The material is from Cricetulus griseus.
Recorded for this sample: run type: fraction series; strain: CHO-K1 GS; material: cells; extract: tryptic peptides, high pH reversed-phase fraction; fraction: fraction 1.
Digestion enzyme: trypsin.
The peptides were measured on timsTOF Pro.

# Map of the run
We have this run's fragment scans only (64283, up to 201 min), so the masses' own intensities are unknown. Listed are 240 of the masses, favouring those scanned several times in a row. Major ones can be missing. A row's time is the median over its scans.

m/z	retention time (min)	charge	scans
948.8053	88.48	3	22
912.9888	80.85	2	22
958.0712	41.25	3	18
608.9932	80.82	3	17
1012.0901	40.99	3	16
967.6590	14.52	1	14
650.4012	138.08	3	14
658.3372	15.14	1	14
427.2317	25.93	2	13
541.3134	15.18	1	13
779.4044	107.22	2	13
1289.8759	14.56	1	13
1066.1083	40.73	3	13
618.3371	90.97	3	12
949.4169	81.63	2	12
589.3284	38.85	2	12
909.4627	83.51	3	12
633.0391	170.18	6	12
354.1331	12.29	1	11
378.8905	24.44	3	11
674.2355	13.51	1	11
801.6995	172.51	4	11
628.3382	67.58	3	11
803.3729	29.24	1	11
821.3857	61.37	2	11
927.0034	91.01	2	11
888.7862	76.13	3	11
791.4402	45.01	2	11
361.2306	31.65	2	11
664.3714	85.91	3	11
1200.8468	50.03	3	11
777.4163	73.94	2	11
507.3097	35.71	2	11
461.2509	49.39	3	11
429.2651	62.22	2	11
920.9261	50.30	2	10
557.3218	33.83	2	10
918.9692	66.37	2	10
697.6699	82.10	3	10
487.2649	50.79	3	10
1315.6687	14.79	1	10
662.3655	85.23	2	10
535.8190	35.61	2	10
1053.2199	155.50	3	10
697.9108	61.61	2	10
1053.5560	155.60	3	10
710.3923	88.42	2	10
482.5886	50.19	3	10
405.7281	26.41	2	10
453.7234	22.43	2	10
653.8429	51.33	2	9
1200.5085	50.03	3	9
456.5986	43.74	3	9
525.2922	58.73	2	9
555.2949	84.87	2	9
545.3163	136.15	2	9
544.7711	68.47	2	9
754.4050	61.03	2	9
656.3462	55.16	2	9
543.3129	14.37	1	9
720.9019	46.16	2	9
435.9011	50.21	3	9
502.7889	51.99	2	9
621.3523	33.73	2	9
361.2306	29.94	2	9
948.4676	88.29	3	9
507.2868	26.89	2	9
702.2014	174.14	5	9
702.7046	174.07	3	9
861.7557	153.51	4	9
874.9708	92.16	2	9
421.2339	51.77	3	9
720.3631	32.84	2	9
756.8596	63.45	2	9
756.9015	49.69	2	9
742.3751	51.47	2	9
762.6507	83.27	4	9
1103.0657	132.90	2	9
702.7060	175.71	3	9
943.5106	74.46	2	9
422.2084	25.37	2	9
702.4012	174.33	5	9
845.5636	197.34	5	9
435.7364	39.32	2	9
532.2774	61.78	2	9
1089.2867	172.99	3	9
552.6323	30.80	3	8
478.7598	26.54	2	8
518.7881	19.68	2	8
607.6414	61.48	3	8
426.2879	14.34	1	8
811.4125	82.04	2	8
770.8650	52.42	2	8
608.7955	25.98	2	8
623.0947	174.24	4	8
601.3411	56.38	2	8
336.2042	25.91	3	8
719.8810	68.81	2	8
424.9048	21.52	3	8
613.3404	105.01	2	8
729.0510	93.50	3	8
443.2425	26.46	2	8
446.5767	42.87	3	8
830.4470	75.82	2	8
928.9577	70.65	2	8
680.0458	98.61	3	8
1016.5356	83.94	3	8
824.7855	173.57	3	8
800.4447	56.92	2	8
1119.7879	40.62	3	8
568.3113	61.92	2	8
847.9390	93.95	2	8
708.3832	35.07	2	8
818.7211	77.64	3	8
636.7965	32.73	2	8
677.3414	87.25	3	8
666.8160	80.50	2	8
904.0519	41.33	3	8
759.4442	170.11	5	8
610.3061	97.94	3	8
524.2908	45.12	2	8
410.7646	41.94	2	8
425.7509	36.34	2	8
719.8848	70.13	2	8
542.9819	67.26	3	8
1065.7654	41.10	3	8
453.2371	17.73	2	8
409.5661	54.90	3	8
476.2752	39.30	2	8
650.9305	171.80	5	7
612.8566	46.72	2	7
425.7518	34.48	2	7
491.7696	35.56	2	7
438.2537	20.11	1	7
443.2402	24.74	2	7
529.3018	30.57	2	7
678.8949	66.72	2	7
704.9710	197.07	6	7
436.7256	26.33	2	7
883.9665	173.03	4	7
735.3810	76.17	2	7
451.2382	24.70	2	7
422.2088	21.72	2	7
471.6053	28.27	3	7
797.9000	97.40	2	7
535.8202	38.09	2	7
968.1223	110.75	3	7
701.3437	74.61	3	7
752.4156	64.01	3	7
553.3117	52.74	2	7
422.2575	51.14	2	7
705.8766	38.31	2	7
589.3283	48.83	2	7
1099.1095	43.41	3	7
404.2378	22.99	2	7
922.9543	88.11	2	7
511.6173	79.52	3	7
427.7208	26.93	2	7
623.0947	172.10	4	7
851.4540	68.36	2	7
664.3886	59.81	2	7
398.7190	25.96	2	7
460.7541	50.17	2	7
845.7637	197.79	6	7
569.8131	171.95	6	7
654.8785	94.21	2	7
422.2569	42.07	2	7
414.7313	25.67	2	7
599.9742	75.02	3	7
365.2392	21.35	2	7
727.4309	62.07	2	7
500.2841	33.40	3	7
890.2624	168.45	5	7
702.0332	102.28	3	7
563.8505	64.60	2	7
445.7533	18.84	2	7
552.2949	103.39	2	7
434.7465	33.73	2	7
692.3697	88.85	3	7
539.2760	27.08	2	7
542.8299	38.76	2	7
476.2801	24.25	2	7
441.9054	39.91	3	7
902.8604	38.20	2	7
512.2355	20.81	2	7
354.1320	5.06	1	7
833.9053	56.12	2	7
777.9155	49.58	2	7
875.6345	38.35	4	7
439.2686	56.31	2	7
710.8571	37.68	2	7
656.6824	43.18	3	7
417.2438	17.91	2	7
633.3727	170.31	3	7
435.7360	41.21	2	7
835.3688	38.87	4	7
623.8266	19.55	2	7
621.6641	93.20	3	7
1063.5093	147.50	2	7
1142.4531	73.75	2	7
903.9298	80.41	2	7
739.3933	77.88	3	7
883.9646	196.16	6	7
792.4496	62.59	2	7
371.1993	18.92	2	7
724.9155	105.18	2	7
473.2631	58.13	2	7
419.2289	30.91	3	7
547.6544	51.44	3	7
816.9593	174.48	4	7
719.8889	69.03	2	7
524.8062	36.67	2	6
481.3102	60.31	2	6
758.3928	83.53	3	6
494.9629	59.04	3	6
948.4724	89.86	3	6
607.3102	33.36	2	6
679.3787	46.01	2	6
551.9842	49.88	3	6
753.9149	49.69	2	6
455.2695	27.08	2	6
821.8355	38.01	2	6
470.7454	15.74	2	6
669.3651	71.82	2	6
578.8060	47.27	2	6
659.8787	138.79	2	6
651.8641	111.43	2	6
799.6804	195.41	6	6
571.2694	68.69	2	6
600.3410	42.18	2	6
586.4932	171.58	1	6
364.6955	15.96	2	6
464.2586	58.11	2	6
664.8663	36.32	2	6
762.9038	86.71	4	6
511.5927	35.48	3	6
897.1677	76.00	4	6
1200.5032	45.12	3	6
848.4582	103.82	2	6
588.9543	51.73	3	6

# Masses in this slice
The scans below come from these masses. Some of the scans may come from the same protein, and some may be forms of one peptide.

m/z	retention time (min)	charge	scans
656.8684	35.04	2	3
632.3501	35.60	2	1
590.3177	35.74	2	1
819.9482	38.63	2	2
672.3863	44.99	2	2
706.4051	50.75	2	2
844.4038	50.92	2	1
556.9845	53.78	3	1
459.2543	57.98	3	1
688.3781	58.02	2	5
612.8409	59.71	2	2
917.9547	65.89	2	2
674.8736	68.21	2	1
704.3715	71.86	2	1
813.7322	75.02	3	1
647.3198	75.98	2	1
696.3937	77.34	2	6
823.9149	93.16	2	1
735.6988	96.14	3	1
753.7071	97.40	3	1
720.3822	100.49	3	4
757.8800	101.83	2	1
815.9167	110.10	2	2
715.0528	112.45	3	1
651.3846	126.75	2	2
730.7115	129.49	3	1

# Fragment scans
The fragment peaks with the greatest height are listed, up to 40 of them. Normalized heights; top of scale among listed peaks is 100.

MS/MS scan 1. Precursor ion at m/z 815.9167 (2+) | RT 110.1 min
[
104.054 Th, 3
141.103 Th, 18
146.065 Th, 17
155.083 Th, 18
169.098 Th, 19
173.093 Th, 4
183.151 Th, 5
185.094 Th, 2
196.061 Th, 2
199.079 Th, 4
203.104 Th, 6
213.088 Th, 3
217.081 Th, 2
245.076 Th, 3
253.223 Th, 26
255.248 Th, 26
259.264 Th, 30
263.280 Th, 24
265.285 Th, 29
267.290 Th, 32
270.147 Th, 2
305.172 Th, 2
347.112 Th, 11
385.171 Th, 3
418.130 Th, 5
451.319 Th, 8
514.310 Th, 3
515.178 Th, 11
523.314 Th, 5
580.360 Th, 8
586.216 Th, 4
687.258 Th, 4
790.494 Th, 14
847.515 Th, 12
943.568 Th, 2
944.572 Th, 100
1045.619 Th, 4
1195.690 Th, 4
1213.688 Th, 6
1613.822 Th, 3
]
Marked peaks: 451.319 = y1, 580.360 = y2, 790.494 = y4, 847.515 = y5, 944.572 = y6, 1045.619 = y7, 523.314 = y7²⁺, 1213.688 = y9, 418.130 = b3, 515.178 = b4, 586.216 = b5, 687.258 = b6, 514.310 = y7-H2O²⁺, 1195.690 = y9-H2O, 146.065 = a1, 141.103 = int PA-CO, 169.098 = int PA, 173.093 = int AT, 213.088 = int DP, 217.081 = int ED-CO, 245.076 = int ED, 385.171 = int DPAT, 104.054 = imm M
Possible peptides:
- (ac)-MEDPATPGPLEK(tmtpro), 0.99

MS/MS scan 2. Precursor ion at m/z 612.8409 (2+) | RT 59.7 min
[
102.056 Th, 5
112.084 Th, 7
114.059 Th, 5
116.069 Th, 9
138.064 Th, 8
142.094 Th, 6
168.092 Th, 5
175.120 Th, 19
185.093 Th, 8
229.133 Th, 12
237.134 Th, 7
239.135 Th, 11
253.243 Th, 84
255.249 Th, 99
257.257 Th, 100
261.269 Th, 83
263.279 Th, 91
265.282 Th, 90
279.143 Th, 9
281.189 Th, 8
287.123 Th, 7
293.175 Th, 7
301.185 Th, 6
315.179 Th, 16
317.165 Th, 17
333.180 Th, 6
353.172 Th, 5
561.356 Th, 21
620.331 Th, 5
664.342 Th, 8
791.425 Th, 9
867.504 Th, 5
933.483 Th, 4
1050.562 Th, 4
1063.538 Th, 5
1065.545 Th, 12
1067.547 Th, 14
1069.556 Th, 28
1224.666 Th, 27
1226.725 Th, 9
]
Marked peaks: 175.120 = y1, 791.425 = y7, 664.342 = b3, 1050.562 = b7, 933.483 = b6-H2O, 102.056 = imm E
Possible peptides:
- (tmtpro)-ETELSSVR, 0.90

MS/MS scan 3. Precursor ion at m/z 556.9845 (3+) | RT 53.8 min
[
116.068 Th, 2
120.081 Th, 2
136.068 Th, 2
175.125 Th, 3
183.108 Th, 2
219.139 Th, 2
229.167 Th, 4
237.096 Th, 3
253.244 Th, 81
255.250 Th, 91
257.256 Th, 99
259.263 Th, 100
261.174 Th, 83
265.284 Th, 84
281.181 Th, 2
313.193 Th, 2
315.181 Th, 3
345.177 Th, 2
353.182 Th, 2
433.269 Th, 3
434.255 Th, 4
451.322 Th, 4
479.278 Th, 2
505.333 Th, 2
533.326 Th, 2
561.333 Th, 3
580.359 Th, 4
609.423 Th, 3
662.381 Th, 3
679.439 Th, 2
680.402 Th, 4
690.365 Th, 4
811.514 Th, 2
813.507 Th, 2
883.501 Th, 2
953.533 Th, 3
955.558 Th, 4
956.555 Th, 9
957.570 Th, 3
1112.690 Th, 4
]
Marked peaks: 451.322 = y1, 580.359 = y2, 433.269 = b1, 561.333 = b2, 690.365 = b3, 533.326 = a2, 662.381 = a3
Possible peptides:
- (tmtpro)-QQEVATQEK(tmtpro), 0.45

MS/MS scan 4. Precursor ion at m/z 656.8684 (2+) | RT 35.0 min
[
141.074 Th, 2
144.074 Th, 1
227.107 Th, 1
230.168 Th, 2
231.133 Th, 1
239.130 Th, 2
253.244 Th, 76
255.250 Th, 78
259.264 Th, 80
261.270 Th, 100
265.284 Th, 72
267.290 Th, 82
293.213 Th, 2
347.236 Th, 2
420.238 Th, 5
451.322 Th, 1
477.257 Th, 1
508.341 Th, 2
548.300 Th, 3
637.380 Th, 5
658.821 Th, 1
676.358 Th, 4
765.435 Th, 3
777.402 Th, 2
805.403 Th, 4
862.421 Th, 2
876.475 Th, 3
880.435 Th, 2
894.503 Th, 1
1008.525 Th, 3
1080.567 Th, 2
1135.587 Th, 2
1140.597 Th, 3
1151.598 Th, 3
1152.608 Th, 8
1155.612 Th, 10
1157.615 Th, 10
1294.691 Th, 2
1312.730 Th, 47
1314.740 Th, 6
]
Marked peaks: 451.322 = y1, 508.341 = y2, 637.380 = y3, 765.435 = y5, 477.257 = b2, 548.300 = b3, 676.358 = b5, 805.403 = b6, 862.421 = b7, 777.402 = a6, 1312.730 = prec
Possible peptides:
- (tmtpro)-GDAGAEGK(tmtpro), 0.65
- (tmtpro)-GADQEGK(tmtpro), 0.05
Different peptides fit this precursor.

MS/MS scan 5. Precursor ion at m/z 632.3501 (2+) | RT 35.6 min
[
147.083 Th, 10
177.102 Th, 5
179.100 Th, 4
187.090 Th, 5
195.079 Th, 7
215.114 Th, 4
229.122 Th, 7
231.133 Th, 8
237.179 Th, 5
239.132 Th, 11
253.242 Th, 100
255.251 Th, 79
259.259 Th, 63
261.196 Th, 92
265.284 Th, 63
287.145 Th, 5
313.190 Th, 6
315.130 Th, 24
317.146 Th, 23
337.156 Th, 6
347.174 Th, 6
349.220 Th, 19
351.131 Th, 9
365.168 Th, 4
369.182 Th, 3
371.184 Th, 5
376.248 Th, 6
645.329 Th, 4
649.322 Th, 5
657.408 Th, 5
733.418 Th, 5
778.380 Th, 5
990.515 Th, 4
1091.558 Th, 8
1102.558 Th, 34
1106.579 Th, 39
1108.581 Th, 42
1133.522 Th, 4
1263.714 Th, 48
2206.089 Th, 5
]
Marked peaks: 376.248 = b1, 733.418 = b5, 990.515 = b8
Possible peptides:
- (tmtpro)-AAQTGAEGVR, 0.90

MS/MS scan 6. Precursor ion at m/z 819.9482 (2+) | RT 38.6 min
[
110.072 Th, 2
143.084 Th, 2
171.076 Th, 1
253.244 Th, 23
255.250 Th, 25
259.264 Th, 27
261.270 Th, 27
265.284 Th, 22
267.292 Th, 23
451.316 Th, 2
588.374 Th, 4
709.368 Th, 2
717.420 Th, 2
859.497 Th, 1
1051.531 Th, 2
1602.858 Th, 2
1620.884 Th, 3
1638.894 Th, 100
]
Marked peaks: 451.316 = y1, 588.374 = y2, 717.420 = y3, 859.497 = y5, 709.368 = b4, 1051.531 = b8, 1638.894 = prec, 110.072 = imm H
Possible peptides:
- (tmtpro)-SESTAAAEHK(tmtpro), 0.90

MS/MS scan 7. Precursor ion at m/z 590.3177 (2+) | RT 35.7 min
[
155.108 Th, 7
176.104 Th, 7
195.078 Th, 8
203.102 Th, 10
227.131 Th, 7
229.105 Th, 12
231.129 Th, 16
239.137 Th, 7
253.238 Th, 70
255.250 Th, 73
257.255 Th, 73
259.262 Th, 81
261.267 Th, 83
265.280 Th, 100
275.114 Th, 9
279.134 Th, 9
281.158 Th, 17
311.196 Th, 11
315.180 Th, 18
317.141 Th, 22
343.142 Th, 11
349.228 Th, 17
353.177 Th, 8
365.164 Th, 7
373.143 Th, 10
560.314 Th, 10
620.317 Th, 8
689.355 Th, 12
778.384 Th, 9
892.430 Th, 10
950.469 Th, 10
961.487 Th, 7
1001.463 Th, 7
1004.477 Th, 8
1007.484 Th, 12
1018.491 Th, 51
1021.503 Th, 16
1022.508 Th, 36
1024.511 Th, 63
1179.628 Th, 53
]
Marked peaks: 560.314 = y5, 689.355 = y6, 620.317 = b3, 778.384 = b5, 892.430 = b6, 1179.628 = prec
Possible peptides:
- (tmtpro)-GEETGNIR, 0.90

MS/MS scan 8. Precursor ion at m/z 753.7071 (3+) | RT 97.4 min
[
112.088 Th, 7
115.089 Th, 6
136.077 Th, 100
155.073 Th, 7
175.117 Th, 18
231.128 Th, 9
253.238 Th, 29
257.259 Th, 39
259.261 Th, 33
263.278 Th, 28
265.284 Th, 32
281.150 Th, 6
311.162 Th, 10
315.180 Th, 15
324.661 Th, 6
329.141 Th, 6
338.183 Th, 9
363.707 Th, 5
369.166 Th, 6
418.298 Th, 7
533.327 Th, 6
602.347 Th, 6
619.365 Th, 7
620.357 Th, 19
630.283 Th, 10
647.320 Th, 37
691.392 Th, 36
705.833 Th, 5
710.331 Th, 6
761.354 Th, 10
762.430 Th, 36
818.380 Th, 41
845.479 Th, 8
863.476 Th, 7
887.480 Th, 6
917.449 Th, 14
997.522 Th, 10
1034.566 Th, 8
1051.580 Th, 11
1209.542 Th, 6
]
Marked peaks: 175.117 = y1, 338.183 = y2, 418.298 = b1, 533.327 = b2, 620.357 = b3, 691.392 = b4, 762.430 = b5, 863.476 = b6, 602.347 = b3-H2O, 845.479 = b6-H2O, 112.088 = imm R-NH3, 136.077 = imm Y
Possible peptides:
- (tmtpro)-IDSAATSTYEVGNPPNYR, 0.99

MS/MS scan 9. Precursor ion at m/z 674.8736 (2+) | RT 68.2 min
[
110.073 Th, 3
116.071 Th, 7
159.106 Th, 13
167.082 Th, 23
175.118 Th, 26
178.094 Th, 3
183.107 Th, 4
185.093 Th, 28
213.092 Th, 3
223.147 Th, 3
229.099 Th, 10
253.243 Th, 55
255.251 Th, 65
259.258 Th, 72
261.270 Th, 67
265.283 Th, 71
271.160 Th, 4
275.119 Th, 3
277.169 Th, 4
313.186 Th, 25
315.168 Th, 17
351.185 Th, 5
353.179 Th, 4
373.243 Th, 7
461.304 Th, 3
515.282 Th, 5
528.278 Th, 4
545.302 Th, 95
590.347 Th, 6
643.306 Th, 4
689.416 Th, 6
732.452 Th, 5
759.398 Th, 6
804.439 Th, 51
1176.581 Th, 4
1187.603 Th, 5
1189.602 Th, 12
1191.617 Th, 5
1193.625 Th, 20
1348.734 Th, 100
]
Marked peaks: 175.118 = y1, 545.302 = y5, 759.398 = y7, 461.304 = b2, 590.347 = b3, 689.416 = b4, 804.439 = b5, 528.278 = y5-NH3, 643.306 = y6-NH3, 1348.734 = prec
Possible peptides:
- (tmtpro)-GVEVDPSVSR, 0.98

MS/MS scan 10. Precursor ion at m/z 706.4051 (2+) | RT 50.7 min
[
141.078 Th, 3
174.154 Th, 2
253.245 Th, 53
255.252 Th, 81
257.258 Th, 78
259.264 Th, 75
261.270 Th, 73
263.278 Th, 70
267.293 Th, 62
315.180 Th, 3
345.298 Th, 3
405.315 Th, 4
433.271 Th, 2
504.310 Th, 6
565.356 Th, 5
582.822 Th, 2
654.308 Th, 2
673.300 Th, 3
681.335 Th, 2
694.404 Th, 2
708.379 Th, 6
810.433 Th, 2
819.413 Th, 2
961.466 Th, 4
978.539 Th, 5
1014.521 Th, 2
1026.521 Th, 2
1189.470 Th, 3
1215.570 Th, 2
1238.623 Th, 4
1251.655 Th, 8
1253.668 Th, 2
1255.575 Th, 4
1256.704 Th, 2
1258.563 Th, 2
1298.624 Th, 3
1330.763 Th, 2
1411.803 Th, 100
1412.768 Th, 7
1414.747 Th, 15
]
Marked peaks: 565.356 = y2, 694.404 = y3, 433.271 = b1, 504.310 = b2, 1411.803 = prec
Possible peptides:
- (tmtpro)-QAVDENK(tmtpro), 0.90

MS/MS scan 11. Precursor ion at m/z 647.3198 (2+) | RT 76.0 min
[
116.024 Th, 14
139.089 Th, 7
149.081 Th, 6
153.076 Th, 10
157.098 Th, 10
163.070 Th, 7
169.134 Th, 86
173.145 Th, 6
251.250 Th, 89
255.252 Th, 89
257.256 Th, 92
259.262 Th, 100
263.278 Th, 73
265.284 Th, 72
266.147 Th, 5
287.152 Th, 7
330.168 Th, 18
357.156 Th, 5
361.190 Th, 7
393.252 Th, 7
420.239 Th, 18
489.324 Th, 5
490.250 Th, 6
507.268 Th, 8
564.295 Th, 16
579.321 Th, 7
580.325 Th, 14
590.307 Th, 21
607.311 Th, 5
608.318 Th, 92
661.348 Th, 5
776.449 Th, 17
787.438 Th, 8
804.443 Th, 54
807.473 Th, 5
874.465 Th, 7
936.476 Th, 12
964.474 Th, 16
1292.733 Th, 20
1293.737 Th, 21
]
Marked peaks: 330.168 = y3, 420.239 = b1, 507.268 = b2, 608.318 = b3, 804.443 = b5, 964.474 = b6, 590.307 = b3-H2O, 580.325 = a3, 776.449 = a5, 936.476 = a6, 357.156 = int PVC(cam)
Possible peptides:
- (tmtpro)-DSTPVC(cam)PVD, 0.98

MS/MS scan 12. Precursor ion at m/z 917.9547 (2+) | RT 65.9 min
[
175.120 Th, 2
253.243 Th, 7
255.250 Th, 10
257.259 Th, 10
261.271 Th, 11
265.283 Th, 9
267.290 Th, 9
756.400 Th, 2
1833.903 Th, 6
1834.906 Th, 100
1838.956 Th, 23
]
Marked peaks: 175.120 = y1, 756.400 = y6, 1834.906 = prec
Possible peptides:
- (tmtpro)-GGSEGC(cam)NIPQNIER, 0.60

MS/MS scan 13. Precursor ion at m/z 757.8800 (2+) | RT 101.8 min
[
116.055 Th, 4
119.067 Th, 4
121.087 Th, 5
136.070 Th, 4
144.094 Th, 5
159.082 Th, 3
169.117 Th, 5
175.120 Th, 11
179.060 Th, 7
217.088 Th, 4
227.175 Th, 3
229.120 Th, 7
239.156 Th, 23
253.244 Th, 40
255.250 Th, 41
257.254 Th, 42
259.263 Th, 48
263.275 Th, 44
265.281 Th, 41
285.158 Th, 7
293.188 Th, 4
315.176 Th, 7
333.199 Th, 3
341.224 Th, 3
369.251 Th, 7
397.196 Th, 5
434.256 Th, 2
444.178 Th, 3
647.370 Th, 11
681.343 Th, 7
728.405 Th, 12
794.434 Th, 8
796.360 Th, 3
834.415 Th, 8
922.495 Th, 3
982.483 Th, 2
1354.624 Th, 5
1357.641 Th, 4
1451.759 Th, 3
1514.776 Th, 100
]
Marked peaks: 175.120 = y1, 681.343 = y5, 796.360 = y6, 834.415 = b5
Possible peptides:
- (tmtpro)-AVEDDFVEMR, 0.25

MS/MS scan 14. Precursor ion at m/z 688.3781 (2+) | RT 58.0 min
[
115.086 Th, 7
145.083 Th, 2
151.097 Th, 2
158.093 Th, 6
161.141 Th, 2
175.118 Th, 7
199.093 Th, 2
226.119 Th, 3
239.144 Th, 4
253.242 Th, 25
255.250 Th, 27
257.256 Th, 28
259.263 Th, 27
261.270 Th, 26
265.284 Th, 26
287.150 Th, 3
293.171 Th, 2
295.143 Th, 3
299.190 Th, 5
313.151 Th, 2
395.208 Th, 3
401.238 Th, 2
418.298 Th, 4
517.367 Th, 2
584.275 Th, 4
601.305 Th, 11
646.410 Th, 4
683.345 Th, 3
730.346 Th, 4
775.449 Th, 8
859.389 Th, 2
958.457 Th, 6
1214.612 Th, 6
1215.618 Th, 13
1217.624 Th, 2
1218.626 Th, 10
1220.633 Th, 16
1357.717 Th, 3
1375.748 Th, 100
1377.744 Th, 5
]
Marked peaks: 175.118 = y1, 601.305 = y5, 730.346 = y6, 859.389 = y7, 958.457 = y8, 418.298 = b1, 517.367 = b2, 646.410 = b3, 775.449 = b4, 158.093 = y1-NH3, 584.275 = y5-NH3, 1375.748 = prec
Possible peptides:
- (tmtpro)-IVEEPQSNR, 0.90

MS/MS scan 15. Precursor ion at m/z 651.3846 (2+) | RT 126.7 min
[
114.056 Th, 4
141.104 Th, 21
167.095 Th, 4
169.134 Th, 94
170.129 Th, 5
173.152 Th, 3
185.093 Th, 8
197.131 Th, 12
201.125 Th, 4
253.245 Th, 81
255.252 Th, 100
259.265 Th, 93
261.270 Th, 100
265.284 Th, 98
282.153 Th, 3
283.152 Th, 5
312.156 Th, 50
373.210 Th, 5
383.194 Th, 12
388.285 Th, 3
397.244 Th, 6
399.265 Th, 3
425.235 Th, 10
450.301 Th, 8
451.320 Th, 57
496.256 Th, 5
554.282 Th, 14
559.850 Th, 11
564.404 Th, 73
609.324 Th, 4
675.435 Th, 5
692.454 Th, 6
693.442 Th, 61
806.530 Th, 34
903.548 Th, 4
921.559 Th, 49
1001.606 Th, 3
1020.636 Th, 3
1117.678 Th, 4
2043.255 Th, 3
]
Marked peaks: 451.320 = y1, 564.404 = y2, 693.442 = y3, 806.530 = y4, 921.559 = y5, 1117.678 = y7, 114.056 = b1, 185.093 = b2, 609.324 = b6, 675.435 = y3-H2O, 903.548 = y5-H2O, 312.156 = int PVD, 383.194 = int APVD, 554.282 = int PVDLE
Possible peptides:
- (ac)-AAPVDLELK(tmtpro), 0.99

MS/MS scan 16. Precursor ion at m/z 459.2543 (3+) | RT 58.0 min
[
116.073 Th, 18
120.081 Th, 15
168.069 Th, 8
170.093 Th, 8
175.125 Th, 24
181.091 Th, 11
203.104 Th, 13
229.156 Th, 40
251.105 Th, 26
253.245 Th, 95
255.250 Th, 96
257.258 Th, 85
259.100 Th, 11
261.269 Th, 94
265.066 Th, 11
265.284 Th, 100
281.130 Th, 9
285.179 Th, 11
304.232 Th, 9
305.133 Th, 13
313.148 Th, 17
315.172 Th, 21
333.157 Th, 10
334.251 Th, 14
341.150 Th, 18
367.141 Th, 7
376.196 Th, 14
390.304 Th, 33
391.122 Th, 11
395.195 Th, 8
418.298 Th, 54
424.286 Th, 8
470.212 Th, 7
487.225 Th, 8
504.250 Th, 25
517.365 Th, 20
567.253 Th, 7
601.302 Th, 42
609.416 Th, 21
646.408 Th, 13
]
Same neutral mass as scan 14, at another charge and at about the same time. Recurring here: that scan's b1, b2, b3 and y5.
Marked peaks: 376.196 = y3, 504.250 = y4, 601.302 = y5, 418.298 = b1, 517.365 = b2, 646.408 = b3, 487.225 = y4-NH3, 390.304 = a1
Possible peptides:
- (tmtpro)-IVEEPQSNR, 0.99

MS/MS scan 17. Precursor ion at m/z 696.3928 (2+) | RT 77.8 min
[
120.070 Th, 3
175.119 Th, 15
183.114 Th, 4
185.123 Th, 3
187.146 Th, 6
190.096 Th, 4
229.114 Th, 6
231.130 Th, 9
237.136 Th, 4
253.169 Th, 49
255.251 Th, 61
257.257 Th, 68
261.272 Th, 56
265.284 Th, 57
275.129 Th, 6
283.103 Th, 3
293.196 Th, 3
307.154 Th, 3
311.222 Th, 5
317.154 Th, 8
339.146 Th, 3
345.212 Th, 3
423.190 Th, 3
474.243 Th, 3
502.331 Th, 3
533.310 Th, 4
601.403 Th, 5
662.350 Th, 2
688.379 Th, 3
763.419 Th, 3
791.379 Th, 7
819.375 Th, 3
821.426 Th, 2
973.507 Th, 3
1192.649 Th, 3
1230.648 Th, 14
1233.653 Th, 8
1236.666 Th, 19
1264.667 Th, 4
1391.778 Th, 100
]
Marked peaks: 175.119 = y1, 502.331 = y4, 601.403 = y5, 533.310 = b2, 662.350 = b3, 791.379 = b4, 973.507 = b6-H2O, 1391.778 = prec
Possible peptides:
- (tmtpro)-NNEEVTLIR, 0.90

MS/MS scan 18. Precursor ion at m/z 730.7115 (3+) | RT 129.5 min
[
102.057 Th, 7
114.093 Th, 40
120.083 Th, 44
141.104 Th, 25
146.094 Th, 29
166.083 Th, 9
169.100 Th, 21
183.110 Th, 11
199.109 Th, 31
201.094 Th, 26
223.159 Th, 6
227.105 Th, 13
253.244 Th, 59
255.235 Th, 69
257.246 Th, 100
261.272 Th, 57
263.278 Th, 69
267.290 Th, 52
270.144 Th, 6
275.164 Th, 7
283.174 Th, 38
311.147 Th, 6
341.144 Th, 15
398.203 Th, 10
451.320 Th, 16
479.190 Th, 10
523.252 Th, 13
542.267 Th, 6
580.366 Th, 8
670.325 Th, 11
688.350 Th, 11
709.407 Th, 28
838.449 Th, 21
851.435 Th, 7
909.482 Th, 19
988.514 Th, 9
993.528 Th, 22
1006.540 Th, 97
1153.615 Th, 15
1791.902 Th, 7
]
Marked peaks: 451.320 = y1, 580.366 = y2, 709.407 = y3, 838.449 = y4, 909.482 = y5, 1006.540 = y6, 1153.615 = y7, 270.144 = b2, 398.203 = b3, 988.514 = y6-H2O, 114.093 = a1, 341.144 = int PEN, 120.083 = imm F
Possible peptides:
- (ac)-VQQVPENISFPAEEEK(tmtpro), 0.99

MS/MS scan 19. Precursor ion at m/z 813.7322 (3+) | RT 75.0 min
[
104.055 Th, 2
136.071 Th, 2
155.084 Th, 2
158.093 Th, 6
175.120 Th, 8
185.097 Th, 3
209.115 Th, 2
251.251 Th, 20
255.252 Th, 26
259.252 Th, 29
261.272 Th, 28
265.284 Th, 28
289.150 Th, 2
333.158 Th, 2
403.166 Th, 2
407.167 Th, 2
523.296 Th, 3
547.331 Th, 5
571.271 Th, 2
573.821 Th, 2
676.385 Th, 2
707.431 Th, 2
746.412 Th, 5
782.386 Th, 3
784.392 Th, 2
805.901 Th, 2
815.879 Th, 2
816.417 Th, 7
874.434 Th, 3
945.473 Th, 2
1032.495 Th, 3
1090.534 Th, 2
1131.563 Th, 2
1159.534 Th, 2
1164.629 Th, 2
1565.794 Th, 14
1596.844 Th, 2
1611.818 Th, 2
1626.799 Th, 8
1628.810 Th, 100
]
Marked peaks: 175.120 = y1, 816.417 = y7, 945.473 = y8, 1032.495 = y9, 1131.563 = y10, 746.412 = b4, 1090.534 = b7, 158.093 = y1-NH3, 104.055 = imm M
Possible peptides:
- (tmtpro)-NQQAQDTSMVSEPDSQTLR, 0.90

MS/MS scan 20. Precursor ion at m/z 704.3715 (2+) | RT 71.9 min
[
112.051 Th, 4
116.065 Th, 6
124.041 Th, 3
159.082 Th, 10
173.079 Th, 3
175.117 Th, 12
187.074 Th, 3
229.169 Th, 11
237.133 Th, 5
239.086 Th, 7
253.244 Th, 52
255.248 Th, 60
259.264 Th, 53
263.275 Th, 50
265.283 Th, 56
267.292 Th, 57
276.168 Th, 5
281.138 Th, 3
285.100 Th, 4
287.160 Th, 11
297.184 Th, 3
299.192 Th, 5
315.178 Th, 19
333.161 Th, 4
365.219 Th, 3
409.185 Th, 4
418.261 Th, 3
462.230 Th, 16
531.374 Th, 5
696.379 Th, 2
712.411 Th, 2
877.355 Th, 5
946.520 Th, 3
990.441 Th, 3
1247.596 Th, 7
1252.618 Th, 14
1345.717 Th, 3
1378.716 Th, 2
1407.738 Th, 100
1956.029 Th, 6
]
Marked peaks: 175.117 = y1, 276.168 = y2, 462.230 = y4, 877.355 = y8, 990.441 = y9, 531.374 = b2, 946.520 = b6, 1407.738 = prec
Possible peptides:
- (tmtpro)-LLGENDGETR, 0.90

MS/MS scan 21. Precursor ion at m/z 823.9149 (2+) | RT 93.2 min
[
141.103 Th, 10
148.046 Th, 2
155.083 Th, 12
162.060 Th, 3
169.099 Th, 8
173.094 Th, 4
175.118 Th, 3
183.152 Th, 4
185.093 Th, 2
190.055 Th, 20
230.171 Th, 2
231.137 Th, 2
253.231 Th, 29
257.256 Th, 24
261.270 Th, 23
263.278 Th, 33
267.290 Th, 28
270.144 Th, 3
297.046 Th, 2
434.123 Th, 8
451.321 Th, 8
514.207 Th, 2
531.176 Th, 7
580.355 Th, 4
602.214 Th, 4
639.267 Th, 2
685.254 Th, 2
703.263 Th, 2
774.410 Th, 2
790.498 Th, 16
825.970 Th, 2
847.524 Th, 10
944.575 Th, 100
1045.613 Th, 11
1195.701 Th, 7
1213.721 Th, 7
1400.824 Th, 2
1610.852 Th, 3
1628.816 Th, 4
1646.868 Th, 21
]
Relative to scan 1, this peptide measures about 16.00 Da heavier. Recurring here: scan 1's y1, y4, y5, y6 and y7. Moved by the same mass: scan 1's b3 to 434.123, b4 to 531.176, b5 to 602.214, b6 to 703.263.
Marked peaks: 451.321 = y1, 790.498 = y4, 847.524 = y5, 944.575 = y6, 1045.613 = y7, 1213.721 = y9, 190.055 = b1, 434.123 = b3, 531.176 = b4, 602.214 = b5, 703.263 = b6, 1195.701 = y9-H2O, 639.267 = b6-CH4SO, 685.254 = b6-H2O, 162.060 = a1, 141.103 = int PA-CO, 155.083 = int PG, 169.099 = int PA, 173.094 = int AT, 270.144 = int PAT
Possible peptides:
- (ac)-M(ox)EDPATPGPLEK(tmtpro), 0.99

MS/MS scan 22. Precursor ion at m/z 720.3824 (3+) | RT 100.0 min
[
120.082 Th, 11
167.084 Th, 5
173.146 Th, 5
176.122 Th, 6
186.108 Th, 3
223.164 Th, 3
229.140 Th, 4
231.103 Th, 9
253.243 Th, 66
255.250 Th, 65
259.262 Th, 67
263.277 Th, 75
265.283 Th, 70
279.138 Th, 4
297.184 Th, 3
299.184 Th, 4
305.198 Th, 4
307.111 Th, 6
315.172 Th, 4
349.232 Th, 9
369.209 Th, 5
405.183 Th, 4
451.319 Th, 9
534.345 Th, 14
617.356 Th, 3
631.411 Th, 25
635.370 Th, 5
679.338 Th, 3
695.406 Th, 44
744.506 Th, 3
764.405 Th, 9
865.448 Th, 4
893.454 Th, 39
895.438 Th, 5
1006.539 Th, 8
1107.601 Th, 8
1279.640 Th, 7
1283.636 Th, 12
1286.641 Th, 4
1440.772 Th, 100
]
Marked peaks: 451.319 = y1, 695.406 = y3, 635.370 = b3, 764.405 = b4, 893.454 = b5, 1006.539 = b6, 1107.601 = b7, 631.411 = y3-CH4SO, 617.356 = b3-H2O
Possible peptides:
- (tmtpro)-TQTEEITEDIPM(ox)K(tmtpro), 0.99

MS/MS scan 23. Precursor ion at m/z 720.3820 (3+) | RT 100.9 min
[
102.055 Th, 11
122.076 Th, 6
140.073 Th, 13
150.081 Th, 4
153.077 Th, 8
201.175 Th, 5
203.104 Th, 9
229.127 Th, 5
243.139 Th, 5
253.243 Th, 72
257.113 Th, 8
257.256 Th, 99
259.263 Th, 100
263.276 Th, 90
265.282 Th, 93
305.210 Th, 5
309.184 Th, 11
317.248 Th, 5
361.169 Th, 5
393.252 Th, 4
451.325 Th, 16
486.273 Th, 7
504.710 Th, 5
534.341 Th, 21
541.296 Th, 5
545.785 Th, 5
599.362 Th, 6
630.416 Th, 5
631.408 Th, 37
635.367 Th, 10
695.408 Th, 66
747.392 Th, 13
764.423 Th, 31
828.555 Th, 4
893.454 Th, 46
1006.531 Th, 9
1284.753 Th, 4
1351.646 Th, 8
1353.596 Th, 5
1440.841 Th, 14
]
Same precursor as scan 22. The peaks in common include scan 22's b3, b4, b5, b6, y1 and y3.
Marked peaks: 451.325 = y1, 695.408 = y3, 635.367 = b3, 764.423 = b4, 893.454 = b5, 1006.531 = b6, 1351.646 = b9, 631.408 = y3-CH4SO, 747.392 = b4-NH3, 102.055 = imm E
Possible peptides:
- (tmtpro)-TQTEEITEDIPM(ox)K(tmtpro), 0.99

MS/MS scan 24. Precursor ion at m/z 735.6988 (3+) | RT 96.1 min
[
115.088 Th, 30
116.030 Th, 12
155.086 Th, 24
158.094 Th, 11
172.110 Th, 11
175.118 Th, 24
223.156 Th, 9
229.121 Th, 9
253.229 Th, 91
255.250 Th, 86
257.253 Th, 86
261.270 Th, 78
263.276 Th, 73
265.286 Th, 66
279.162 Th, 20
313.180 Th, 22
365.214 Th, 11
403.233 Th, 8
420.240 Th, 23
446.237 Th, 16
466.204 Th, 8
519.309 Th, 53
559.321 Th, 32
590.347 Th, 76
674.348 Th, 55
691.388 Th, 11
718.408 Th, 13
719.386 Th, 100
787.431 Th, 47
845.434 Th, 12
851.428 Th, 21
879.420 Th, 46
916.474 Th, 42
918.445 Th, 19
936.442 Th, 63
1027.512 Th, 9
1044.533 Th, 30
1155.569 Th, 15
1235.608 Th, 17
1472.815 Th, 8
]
Marked peaks: 175.118 = y1, 446.237 = y4, 559.321 = y5, 674.348 = y6, 787.431 = y7, 916.474 = y8, 1044.533 = y9, 420.240 = b1, 519.309 = b2, 590.347 = b3, 719.386 = b4, 879.420 = b5, 936.442 = b6, 158.094 = y1-NH3, 1027.512 = y9-NH3, 1155.569 = y10-NH3, 851.428 = a5
Possible peptides:
- (tmtpro)-DVAEC(cam)GPQQELDLSSPR, 0.99

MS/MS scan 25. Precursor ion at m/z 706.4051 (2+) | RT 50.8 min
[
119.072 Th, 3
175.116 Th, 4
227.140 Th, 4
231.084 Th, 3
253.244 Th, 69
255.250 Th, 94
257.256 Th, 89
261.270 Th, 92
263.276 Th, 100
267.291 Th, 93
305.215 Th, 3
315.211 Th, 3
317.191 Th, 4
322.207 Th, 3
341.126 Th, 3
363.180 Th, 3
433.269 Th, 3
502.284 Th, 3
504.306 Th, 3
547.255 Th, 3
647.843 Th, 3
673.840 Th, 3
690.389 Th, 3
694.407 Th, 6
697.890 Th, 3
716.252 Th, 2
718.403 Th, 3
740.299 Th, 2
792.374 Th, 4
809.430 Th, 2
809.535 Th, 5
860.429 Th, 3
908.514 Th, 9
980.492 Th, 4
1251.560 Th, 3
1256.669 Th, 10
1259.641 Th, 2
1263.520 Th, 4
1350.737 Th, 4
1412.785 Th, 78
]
Same precursor as scan 10 and at about the same time. Shared peaks include scan 10's b1, b2 and y3.
Marked peaks: 694.407 = y3, 809.430 = y4, 908.514 = y5, 433.269 = b1, 504.306 = b2, 718.403 = b4, 697.890 = prec-NH3²⁺, 305.215 = whole tag
Possible peptides:
- (tmtpro)-QAVDENK(tmtpro), 0.90

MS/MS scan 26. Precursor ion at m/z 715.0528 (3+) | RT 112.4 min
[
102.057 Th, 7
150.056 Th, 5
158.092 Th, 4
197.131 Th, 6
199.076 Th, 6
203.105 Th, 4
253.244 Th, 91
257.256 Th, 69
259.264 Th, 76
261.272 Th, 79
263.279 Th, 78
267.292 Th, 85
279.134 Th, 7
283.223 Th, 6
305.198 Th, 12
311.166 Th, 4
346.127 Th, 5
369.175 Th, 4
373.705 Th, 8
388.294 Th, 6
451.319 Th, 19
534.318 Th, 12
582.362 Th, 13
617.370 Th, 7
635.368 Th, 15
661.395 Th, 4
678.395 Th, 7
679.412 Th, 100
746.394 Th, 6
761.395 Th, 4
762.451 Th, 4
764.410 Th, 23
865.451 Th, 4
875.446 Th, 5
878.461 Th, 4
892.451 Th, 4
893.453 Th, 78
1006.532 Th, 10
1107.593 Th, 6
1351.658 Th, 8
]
Against scan 23, the neutral mass is about 15.99 Da lighter. Shared peaks include scan 23's b3, b4, b5, b6, b9 and y1. Shifted by that mass: that scan's y3 to 679.412.
Marked peaks: 451.319 = y1, 582.362 = y2, 679.412 = y3, 534.318 = b2, 635.368 = b3, 764.410 = b4, 893.453 = b5, 1006.532 = b6, 1107.593 = b7, 1351.658 = b9, 746.394 = b4-H2O, 875.446 = b5-H2O, 346.127 = int TED
Possible peptides:
- (tmtpro)-TQTEEITEDIPMK(tmtpro), 0.99

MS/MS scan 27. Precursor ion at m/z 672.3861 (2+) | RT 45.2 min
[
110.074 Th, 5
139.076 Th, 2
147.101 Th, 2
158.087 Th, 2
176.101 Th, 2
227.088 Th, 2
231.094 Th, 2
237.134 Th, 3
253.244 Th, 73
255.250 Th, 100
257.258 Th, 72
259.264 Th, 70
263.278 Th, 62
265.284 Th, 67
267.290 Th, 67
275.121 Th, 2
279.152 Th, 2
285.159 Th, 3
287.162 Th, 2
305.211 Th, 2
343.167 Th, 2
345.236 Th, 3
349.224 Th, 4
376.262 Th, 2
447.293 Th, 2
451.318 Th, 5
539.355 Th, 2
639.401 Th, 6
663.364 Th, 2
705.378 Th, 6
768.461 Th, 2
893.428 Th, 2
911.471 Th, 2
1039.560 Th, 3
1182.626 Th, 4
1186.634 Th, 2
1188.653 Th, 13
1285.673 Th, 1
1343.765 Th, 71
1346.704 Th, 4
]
Marked peaks: 451.318 = y1, 639.401 = y3, 447.293 = b2, 705.378 = b4, 1343.765 = prec
Possible peptides:
- (tmtpro)-AAEETSK(tmtpro), 0.80

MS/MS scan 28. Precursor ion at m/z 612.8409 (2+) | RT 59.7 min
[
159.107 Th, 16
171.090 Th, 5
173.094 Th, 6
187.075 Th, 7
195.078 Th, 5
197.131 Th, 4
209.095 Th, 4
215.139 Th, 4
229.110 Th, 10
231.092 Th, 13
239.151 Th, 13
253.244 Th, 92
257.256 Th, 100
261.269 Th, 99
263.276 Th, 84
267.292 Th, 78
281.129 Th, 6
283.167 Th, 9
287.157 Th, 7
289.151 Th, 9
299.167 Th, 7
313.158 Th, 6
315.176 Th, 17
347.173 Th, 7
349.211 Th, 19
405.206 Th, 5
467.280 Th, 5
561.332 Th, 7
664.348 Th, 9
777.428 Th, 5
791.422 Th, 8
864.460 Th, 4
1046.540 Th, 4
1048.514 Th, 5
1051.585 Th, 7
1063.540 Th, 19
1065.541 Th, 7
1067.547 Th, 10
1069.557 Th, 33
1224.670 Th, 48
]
Marked peaks: 561.332 = y5, 791.422 = y7, 664.348 = b3, 777.428 = b4, 864.460 = b5, 1224.670 = prec
Possible peptides:
- (tmtpro)-ETELSSVR, 0.90

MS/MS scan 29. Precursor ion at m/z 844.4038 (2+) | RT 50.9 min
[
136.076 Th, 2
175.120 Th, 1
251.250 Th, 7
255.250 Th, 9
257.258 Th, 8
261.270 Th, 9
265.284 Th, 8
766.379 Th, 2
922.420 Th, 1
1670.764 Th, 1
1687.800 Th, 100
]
Marked peaks: 175.120 = y1, 766.379 = y6, 922.420 = b5, 1687.800 = prec, 136.076 = imm Y
Possible peptides:
- (tmtpro)-QMENDTQAYQR, 0.60

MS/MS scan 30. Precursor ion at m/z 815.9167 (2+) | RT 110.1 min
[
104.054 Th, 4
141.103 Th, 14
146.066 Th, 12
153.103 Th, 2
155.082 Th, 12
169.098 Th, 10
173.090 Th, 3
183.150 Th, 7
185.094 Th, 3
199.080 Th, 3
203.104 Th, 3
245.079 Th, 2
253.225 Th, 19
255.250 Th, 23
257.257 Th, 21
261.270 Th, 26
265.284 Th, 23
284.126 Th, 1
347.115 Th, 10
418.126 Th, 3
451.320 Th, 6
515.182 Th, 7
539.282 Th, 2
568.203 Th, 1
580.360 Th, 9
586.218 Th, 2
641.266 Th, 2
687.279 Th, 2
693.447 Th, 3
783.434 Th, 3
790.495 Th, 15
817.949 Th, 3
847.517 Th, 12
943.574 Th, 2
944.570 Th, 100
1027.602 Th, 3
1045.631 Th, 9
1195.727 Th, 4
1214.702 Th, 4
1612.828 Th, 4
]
Same precursor as scan 1 and at about the same time. Shared peaks include scan 1's b4, b5, y1, y2, y4, y5, y6 and y7.
Marked peaks: 451.320 = y1, 580.360 = y2, 693.447 = y3, 790.495 = y4, 847.517 = y5, 944.570 = y6, 1045.631 = y7, 418.126 = b3, 515.182 = b4, 586.218 = b5, 687.279 = b6, 1027.602 = y7-H2O, 568.203 = b5-H2O, 146.066 = a1, 141.103 = int PA-CO, 155.082 = int PG, 169.098 = int PA, 245.079 = int ED, 284.126 = int DPA, 104.054 = imm M
Possible peptides:
- (ac)-MEDPATPGPLEK(tmtpro), 0.99

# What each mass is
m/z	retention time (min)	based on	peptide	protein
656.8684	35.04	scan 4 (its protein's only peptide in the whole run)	(tmtpro)-GDAGAEGK(tmtpro) (uncertain)	Otol1, if the peptide is right (rests on one peptide)
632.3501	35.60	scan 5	(tmtpro)-AAQTGAEGVR	Centromere-associated protein E (A0A061IRF6)
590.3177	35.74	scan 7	(tmtpro)-GEETGNIR	Inppl1
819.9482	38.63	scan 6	(tmtpro)-SESTAAAEHK(tmtpro)	Phosphoenolpyruvate carboxykinase [GTP], mitochondrial (A0A8C2QNK4)
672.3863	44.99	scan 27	(tmtpro)-AAEETSK(tmtpro) (uncertain)	Centromere-associated protein E (A0A061IRF6), if the peptide is right
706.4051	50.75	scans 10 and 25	(tmtpro)-QAVDENK(tmtpro)	Nphp1
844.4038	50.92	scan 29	(tmtpro)-QMENDTQAYQR (uncertain)	Centromere-associated protein E (A0A061IRF6), if the peptide is right
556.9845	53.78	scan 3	(tmtpro)-QQEVATQEK(tmtpro) (only a guess)	Centromere-associated protein E (A0A061IRF6), if the peptide is right
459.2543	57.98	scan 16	(tmtpro)-IVEEPQSNR	Oxsr1
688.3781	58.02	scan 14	(tmtpro)-IVEEPQSNR	Oxsr1
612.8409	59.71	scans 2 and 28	(tmtpro)-ETELSSVR	Centromere-associated protein E (A0A061IRF6)
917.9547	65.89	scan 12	(tmtpro)-GGSEGC(cam)NIPQNIER (uncertain)	Herc2, if the peptide is right
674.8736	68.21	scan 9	(tmtpro)-GVEVDPSVSR	Nphp1
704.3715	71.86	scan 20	(tmtpro)-LLGENDGETR	Herc2
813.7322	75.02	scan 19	(tmtpro)-NQQAQDTSMVSEPDSQTLR	Centromere-associated protein E (A0A061IRF6)
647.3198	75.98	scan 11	(tmtpro)-DSTPVC(cam)PVD	Iars1
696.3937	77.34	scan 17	(tmtpro)-NNEEVTLIR	Herc2
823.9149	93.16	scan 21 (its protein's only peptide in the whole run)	(ac)-M(ox)EDPATPGPLEK(tmtpro)	Expressed sequence AU022252 (A0A3L7I7Y7) (rests on one peptide)
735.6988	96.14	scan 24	(tmtpro)-DVAEC(cam)GPQQELDLSSPR	Mcmbp
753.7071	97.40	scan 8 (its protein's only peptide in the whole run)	(tmtpro)-IDSAATSTYEVGNPPNYR	Low molecular weight phosphotyrosine protein phosphatase (A0A061HXK4) (rests on one peptide)
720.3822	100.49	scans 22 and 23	(tmtpro)-TQTEEITEDIPM(ox)K(tmtpro)	Iars1
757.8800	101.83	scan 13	(tmtpro)-AVEDDFVEMR (only a guess)	Mcmbp, if the peptide is right
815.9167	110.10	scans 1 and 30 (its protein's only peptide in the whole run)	(ac)-MEDPATPGPLEK(tmtpro)	Expressed sequence AU022252 (A0A3L7I7Y7) (rests on one peptide)
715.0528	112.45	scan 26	(tmtpro)-TQTEEITEDIPMK(tmtpro)	Iars1
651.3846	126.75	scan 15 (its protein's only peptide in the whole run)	(ac)-AAPVDLELK(tmtpro)	Pfdn1 (rests on one peptide)
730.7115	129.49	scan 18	(ac)-VQQVPENISFPAEEEK(tmtpro)	Iars1

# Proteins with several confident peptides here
- Scans 2, 5, 19 and 28: 3 peptides of Centromere-associated protein E (H671_1g1131, A0A061IRF6). These scans cover residues 242-251, 1471-1478 and 2412-2430 of its 2601 residues. Scans 3, 27 and 29 may belong here too.
- Scans 9, 10 and 25: 2 peptides of Nephrocystin-1 (Nphp1, A0A3L7HEH3). These scans cover residues 54-60 and 474-483 of its 685 residues.
- Scans 11, 18, 22, 23 and 26: 3 peptides of Isoleucine--tRNA ligase, cytoplasmic (Iars1, G3HP24). These scans cover residues 2-17, 345-353 and 1232-1244 of its 1262 residues.
- Scans 17 and 20: 2 peptides of E3 ubiquitin-protein ligase HERC2 (Herc2, A0A8C2N1Z2). These scans cover residues 1204-1212 and 3797-3806 of its 4836 residues. Scan 12 may belong here too.